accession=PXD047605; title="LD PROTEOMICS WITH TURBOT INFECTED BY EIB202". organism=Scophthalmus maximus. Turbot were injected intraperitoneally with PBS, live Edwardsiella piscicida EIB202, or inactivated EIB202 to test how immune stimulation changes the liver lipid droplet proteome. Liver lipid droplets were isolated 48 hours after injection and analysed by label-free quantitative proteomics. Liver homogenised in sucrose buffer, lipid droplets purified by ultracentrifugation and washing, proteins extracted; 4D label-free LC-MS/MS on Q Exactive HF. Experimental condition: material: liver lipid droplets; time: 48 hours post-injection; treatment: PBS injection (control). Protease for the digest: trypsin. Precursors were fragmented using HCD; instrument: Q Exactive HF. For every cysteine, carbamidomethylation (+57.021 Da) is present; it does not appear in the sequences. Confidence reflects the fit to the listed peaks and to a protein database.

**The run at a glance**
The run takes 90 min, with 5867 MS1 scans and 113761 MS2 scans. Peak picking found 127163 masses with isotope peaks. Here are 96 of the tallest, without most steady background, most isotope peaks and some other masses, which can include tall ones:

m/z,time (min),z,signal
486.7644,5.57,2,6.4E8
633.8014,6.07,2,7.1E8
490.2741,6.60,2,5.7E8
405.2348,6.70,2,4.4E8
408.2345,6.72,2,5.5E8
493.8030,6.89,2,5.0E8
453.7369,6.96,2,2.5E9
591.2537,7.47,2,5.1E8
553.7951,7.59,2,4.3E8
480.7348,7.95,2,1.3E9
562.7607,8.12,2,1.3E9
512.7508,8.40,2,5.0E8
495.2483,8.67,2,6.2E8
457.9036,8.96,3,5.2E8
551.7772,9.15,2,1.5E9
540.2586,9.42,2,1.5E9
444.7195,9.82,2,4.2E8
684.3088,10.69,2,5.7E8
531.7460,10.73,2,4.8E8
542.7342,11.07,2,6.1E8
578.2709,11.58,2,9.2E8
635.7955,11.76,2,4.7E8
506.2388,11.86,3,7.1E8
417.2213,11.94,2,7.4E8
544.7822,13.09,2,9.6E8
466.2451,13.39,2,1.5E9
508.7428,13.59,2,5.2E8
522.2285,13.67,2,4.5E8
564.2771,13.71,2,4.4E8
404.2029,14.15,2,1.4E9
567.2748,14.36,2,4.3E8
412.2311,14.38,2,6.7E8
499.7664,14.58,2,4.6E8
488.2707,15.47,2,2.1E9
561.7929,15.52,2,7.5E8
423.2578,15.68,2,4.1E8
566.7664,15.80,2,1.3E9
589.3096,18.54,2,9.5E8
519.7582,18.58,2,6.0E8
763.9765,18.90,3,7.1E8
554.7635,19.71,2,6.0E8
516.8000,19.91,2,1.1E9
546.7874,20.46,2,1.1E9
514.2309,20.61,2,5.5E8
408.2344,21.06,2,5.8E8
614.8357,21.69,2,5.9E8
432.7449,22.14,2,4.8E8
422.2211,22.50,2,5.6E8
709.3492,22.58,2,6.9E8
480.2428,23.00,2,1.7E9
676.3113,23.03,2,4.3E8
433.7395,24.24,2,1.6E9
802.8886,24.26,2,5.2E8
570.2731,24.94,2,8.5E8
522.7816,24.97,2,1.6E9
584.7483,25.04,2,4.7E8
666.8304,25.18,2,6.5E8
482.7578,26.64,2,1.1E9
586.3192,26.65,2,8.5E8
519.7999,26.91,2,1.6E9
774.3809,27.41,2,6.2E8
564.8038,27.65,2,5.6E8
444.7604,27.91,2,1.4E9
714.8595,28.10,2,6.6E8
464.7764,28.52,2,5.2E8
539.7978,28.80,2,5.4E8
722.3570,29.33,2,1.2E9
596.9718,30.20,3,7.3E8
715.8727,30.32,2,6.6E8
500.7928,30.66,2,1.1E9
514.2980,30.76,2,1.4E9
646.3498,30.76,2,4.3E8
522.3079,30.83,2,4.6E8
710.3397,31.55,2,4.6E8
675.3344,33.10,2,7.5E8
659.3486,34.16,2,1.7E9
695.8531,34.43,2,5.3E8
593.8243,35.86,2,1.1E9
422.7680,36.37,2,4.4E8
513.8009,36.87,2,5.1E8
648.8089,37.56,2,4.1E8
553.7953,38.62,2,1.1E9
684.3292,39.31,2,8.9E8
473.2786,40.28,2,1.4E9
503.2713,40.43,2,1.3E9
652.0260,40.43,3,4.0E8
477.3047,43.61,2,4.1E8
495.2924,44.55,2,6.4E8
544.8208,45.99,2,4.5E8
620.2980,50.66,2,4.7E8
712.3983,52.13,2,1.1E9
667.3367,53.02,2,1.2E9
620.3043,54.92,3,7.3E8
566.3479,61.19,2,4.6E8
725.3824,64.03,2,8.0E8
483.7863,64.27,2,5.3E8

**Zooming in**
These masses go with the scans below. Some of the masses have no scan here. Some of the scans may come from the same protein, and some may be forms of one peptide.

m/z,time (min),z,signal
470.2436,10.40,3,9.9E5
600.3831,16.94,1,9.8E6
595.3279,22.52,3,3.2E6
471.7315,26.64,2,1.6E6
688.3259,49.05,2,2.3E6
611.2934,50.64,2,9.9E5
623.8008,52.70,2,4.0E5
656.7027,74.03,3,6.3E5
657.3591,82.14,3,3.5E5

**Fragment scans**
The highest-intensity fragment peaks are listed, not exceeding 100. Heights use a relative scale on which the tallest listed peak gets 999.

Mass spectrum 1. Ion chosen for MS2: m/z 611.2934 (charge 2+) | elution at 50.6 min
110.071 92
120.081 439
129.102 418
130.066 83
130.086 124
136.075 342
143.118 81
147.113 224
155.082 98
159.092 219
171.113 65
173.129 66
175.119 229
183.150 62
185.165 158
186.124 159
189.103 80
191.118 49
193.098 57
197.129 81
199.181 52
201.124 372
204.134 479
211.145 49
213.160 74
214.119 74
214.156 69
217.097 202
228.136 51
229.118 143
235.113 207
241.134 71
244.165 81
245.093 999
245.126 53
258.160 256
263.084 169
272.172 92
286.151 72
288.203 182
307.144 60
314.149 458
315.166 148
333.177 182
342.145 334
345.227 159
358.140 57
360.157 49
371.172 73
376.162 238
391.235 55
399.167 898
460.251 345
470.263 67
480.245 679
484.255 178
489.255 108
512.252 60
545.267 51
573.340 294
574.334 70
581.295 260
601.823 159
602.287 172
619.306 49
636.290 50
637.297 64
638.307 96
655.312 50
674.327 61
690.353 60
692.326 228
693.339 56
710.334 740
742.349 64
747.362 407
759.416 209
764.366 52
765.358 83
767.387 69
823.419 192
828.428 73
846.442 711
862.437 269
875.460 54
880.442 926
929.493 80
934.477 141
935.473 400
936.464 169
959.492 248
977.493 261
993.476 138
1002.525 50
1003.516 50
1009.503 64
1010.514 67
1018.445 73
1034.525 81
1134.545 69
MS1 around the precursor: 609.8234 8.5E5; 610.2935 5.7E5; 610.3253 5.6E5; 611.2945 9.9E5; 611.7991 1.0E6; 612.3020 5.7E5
Peak labels: -
Potential peptides: unidentified

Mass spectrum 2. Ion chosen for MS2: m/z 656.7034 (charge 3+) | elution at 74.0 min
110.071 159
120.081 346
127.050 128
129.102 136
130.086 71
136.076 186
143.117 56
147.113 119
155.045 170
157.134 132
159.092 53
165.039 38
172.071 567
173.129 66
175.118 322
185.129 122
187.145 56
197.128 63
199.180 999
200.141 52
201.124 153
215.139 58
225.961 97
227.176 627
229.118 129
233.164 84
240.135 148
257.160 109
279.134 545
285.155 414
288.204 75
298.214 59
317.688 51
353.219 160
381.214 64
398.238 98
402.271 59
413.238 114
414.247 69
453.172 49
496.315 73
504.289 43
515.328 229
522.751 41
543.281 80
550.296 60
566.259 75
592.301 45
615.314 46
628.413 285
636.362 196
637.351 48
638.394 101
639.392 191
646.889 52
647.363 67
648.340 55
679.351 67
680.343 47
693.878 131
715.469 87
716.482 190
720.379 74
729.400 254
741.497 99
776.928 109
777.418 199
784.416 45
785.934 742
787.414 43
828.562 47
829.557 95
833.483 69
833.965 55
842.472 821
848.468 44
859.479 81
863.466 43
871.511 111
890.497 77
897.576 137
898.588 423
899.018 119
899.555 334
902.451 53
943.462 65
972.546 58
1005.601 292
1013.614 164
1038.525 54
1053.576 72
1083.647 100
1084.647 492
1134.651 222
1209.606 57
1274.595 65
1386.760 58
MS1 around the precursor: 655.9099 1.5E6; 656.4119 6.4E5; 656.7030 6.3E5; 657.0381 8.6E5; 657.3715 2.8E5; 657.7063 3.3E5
Peak labels: int. II-CO at 199.180, y(14)++ at 842.472, y(13)++ at 785.934, int. II at 227.176, b(2) at 172.071, b(3) at 285.155, y(1) at 175.118, y(8) at 1005.601, y(5) at 628.413, y(12)++ at 729.400, y(4) at 515.328, y(9) at 1134.651, y(13)-NH3++ at 777.418, y(10)++ at 636.362, Imm-Y at 136.076, b(2)-NH3 at 155.045, Imm-H at 110.071, int. LA-CO at 157.134, y(11)++ at 693.878, int. LA at 185.129, y(15)++ at 899.018, int. ILAD at 413.238, y(13)-H2O++ at 776.928, a(3) at 257.160, y(6) at 741.497, b(4) at 398.238, y(15)-NH3++ at 890.497, y(2) at 288.204, y(12)-H2O++ at 720.379, y(14)-H2O++ at 833.483, b(4)-NH3 at 381.214, int. TI-H2O at 197.128, int. ILA at 298.214, int. TI at 215.139, y(11) at 1386.760, b(11)-H2O at 1209.606, int. TI-CO at 187.145, y(14)-NH3++ at 833.965, int. ADHE at 453.172, b(14)++ at 784.416
Potential peptides:
1. GNIILADHEYTILNLLR (confidence 99%)
Source protein: Ribosome quality control complex subunit NEMF (SMAX5B_021926, A0A2U9CID4)

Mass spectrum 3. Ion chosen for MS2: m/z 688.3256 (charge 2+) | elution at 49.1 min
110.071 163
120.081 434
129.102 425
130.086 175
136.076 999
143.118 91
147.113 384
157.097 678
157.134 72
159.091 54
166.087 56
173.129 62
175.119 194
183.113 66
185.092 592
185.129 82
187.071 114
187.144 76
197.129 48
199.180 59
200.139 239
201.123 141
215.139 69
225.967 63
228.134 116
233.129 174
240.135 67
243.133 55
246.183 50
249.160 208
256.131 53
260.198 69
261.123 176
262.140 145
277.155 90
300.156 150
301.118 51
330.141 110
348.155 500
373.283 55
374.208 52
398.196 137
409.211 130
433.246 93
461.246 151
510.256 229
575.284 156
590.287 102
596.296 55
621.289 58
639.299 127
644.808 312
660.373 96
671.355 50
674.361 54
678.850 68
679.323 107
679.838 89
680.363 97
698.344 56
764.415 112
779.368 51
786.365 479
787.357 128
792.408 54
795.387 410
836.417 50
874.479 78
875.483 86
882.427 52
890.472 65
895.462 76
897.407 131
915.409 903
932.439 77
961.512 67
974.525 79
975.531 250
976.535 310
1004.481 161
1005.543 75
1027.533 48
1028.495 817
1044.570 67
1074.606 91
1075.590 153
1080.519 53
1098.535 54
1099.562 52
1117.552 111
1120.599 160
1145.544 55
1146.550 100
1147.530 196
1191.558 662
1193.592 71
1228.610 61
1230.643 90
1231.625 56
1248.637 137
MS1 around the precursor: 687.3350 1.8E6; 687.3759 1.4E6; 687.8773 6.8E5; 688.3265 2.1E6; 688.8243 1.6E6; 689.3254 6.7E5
Peak labels: Imm-Y at 136.076, y(7) at 915.409, y(8) at 1028.495, a(2) at 157.097, y(9) at 1191.558, b(2) at 185.092, b(3) at 348.155, y(6) at 786.365, Imm-F at 120.081, y(1)-H2O at 129.102, y(1) at 147.113, y(10)++ at 644.808, y(4) at 510.256, int. YL-CO at 249.160, int. PY at 261.123, y(1)-NH3 at 130.086, int. PY-CO at 233.129, y(2) at 262.140, y(7)-H2O at 897.407, y(3) at 409.211, y(5) at 639.299, b(3)-H2O at 330.141, precursor-H2O++ at 679.323, b(5) at 590.287, int. YL at 277.155, int. LE-CO at 215.139, y(5)-H2O at 621.289, int. LE at 243.133, int. PYL at 374.208
Potential peptides:
1. SPYLEFETFDK (confidence 99%)
Source protein: Ribosome quality control complex subunit NEMF (SMAX5B_021926, A0A2U9CID4)
Probably co-isolated: KQDQLFEDLLK, 2+, precursor 688.88. Ions: y(2) at 260.198, y(3) at 373.283, y(6) at 764.415, b(9) at 1117.552, b(10) at 1230.643

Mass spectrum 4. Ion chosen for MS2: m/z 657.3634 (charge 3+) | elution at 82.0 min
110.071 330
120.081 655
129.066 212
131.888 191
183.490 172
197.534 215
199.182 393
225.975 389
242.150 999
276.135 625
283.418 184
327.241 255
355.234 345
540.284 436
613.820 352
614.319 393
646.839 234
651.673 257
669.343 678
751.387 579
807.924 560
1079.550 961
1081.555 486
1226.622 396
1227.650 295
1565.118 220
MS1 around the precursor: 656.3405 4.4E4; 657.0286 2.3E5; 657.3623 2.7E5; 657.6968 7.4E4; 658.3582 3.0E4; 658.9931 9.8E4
Peak labels: b(3) at 242.150, y(8) at 1079.550, y(10)-NH3++ at 669.343, Imm-F at 120.081, int. FQ at 276.135, y(11)++ at 751.387, y(12)++ at 807.924, y(8)++ at 540.284, y(9) at 1226.622, y(9)++ M+1 at 614.319, y(9)++ at 613.820, b(4) at 355.234, Imm-H at 110.071, a(4) at 327.241, b(2) at 129.066
Potential peptides:
1. AGLLLFQFPEHLELWR via the M+1 peak (confidence 90%)
Source protein: UTP4 small subunit processome component (UTP4, A0A8D3B6U7)

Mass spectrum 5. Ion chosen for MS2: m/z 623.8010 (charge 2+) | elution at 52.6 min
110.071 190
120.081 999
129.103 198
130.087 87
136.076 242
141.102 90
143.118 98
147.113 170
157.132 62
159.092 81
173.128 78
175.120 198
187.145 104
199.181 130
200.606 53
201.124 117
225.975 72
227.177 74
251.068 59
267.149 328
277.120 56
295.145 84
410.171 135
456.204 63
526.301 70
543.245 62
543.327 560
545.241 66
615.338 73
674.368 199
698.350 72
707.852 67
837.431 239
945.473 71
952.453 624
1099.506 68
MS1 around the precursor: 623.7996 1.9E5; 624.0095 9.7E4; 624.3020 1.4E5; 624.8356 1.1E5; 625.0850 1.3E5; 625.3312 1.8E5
Peak labels: Imm-F at 120.081, y(8) at 952.453, y(5) at 543.327, a(2) at 267.149, Imm-Y at 136.076, y(7) at 837.431, y(6) at 674.368, y(1) at 175.120, b(3) at 410.171, b(2) at 295.145, y(5)-NH3 at 526.301
Potential peptides:
1. FFDYMPSAIR (confidence 99%)
Source protein: UTP4 small subunit processome component (UTP4, A0A8D3B6U7)

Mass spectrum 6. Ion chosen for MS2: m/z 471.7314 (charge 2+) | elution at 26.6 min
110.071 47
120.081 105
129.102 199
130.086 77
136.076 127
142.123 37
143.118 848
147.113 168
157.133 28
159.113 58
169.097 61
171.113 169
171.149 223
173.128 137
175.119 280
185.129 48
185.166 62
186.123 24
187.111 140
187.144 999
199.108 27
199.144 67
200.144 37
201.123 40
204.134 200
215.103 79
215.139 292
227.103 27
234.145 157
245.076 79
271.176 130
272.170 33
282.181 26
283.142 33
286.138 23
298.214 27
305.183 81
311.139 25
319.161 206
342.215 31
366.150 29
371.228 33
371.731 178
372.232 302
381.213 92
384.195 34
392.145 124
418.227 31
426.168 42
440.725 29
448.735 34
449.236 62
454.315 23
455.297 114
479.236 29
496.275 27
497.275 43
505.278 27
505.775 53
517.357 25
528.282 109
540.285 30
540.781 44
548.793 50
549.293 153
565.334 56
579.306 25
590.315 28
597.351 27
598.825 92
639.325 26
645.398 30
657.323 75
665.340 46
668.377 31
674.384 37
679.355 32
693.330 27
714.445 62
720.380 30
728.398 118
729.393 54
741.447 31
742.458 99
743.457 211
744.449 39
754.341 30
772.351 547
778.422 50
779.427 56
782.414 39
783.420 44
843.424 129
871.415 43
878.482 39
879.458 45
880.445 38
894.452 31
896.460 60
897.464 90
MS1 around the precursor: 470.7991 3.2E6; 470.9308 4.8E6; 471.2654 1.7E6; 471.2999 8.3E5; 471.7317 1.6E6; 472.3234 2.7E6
Peak labels: a(2) at 143.118, y(6) at 772.351, y(1)-H2O at 129.102, b(2) at 171.113, y(1) at 147.113, y(2) at 234.145, int. DEF at 392.145, y(4) at 528.282, Imm-F at 120.081, y(3) at 381.213, y(1)-NH3 at 130.086, y(5) at 657.323, y(7) at 871.415, y(6)-H2O at 754.341, b(3) at 286.138
Potential peptides:
1. AVDEFFSK (confidence 99%)
Source protein: Ribosome quality control complex subunit NEMF (SMAX5B_021926, A0A2U9CID4)
Probably co-isolated: VDYFIASK, 2+, precursor 471.75. Ions: b(2) at 215.103, y(3) at 305.183, y(5) at 565.334, y(6) at 728.398, y(7) at 843.424

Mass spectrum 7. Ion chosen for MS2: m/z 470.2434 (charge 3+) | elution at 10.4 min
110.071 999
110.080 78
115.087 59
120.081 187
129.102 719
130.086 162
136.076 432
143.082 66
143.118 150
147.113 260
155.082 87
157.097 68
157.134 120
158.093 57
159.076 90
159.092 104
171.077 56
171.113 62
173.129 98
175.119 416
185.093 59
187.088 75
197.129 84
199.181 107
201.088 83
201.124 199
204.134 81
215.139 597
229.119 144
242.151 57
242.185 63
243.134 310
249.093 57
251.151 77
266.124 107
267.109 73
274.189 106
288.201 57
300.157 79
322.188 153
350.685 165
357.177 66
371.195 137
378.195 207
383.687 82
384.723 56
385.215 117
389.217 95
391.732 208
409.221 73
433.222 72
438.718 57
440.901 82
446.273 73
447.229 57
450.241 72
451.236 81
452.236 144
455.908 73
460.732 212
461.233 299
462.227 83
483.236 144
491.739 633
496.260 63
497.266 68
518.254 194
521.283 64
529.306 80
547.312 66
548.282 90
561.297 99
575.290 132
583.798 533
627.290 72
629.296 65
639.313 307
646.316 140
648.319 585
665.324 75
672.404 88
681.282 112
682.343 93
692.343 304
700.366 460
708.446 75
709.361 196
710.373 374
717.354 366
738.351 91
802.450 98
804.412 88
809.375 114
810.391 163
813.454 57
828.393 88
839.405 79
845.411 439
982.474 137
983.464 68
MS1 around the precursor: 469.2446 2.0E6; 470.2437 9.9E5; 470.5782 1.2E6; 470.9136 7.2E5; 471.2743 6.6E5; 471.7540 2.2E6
Peak labels: Imm-H at 110.071, y(8)++ at 491.739, a(2) at 215.139, y(11)++ at 648.319, y(10)++ at 583.798, y(7) at 845.411, y(1) at 175.119, y(6) at 717.354, b(2) at 243.134, y(11)-H2O++ at 639.313, y(4) at 518.254, int. ALH at 322.188, y(5) at 646.316, y(8) at 982.474, y(10)-NH3++ at 575.290, y(3) at 389.217, y(9)++ at 548.282, y(7)-NH3 at 828.393, int. QEV at 357.177, y(5)-NH3 at 629.296, y(1)-NH3 at 158.093
Potential peptides:
1. LEALHQAQEVDR (confidence 99%)
Source protein: Ribosome quality control complex subunit NEMF (SMAX5B_021926, A0A2U9CID4)

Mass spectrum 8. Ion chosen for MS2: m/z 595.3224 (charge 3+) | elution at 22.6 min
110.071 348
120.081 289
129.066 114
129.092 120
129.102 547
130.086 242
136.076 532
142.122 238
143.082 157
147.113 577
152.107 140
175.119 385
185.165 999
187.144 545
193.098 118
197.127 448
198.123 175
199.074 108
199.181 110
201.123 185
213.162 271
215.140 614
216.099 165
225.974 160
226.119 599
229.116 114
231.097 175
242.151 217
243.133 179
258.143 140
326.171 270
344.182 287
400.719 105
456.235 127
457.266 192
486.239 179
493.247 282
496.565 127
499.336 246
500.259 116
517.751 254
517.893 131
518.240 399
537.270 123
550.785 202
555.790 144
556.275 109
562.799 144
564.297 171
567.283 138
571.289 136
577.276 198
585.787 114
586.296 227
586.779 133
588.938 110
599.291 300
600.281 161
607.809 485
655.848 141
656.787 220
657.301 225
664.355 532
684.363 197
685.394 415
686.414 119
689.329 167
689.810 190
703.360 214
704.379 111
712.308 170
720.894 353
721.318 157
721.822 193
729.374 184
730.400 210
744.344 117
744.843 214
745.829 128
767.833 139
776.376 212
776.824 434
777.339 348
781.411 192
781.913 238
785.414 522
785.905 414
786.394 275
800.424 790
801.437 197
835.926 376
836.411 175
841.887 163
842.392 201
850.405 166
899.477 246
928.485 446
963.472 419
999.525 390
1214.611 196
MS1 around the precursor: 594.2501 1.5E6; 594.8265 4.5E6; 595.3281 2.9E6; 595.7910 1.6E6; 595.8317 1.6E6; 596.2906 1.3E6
Peak labels: y(7) at 800.424, b(2) at 215.140, a(2) at 187.144, y(12)++ at 664.355, y(14)++ at 785.414, y(11)++ at 607.809, b(2)-H2O at 197.127, y(8) at 928.485, y(6) at 685.394, y(9) at 999.525, y(1) at 175.119, y(15)++ at 835.926, y(13)++ at 720.894, y(11)-NH3++ at 599.291, b(3) at 344.182, b(3)-H2O at 326.171, y(4) at 499.336, y(11) at 1214.611, b(4) at 457.266, y(10)++ at 564.297, y(10)-NH3++ at 555.790, y(12)-NH3++ at 655.848, y(8)-NH3++ at 456.235, y(9)++ at 500.259, y(7)++ at 400.719
Potential peptides:
1. LTEILSQAQN[Deamidated]GEPVKR (confidence 99%)
Source protein: Ribosome quality control complex subunit NEMF (SMAX5B_021926, A0A2U9CID4)

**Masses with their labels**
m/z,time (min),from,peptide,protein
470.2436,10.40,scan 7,LEALHQAQEVDR,Ribosome quality control complex subunit NEMF (A0A2U9CID4)
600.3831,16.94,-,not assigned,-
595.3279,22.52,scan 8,LTEILSQAQN[Deamidated]GEPVKR,Ribosome quality control complex subunit NEMF (A0A2U9CID4)
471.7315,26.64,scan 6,AVDEFFSK,Ribosome quality control complex subunit NEMF (A0A2U9CID4)
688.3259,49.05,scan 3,SPYLEFETFDK,Ribosome quality control complex subunit NEMF (A0A2U9CID4)
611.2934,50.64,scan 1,not assigned,-
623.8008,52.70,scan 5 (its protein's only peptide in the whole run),FFDYMPSAIR,UTP4 (rests on one peptide)
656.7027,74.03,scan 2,GNIILADHEYTILNLLR,Ribosome quality control complex subunit NEMF (A0A2U9CID4)
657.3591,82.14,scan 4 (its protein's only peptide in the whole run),AGLLLFQFPEHLELWR via the M+1 peak,UTP4 (rests on one peptide)

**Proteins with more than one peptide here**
- Scans 2, 3, 6, 7 and 8: 5 peptides of Ribosome quality control complex subunit NEMF (SMAX5B_021926, A0A2U9CID4). These scans cover residues 120-136, 170-185, 285-303 and 335-346 of its 1089 residues.
- Scans 4 and 5: 2 peptides of UTP4 small subunit processome component (UTP4, A0A8D3B6U7). These scans cover residues 11-20 and 344-359 of its 686 residues.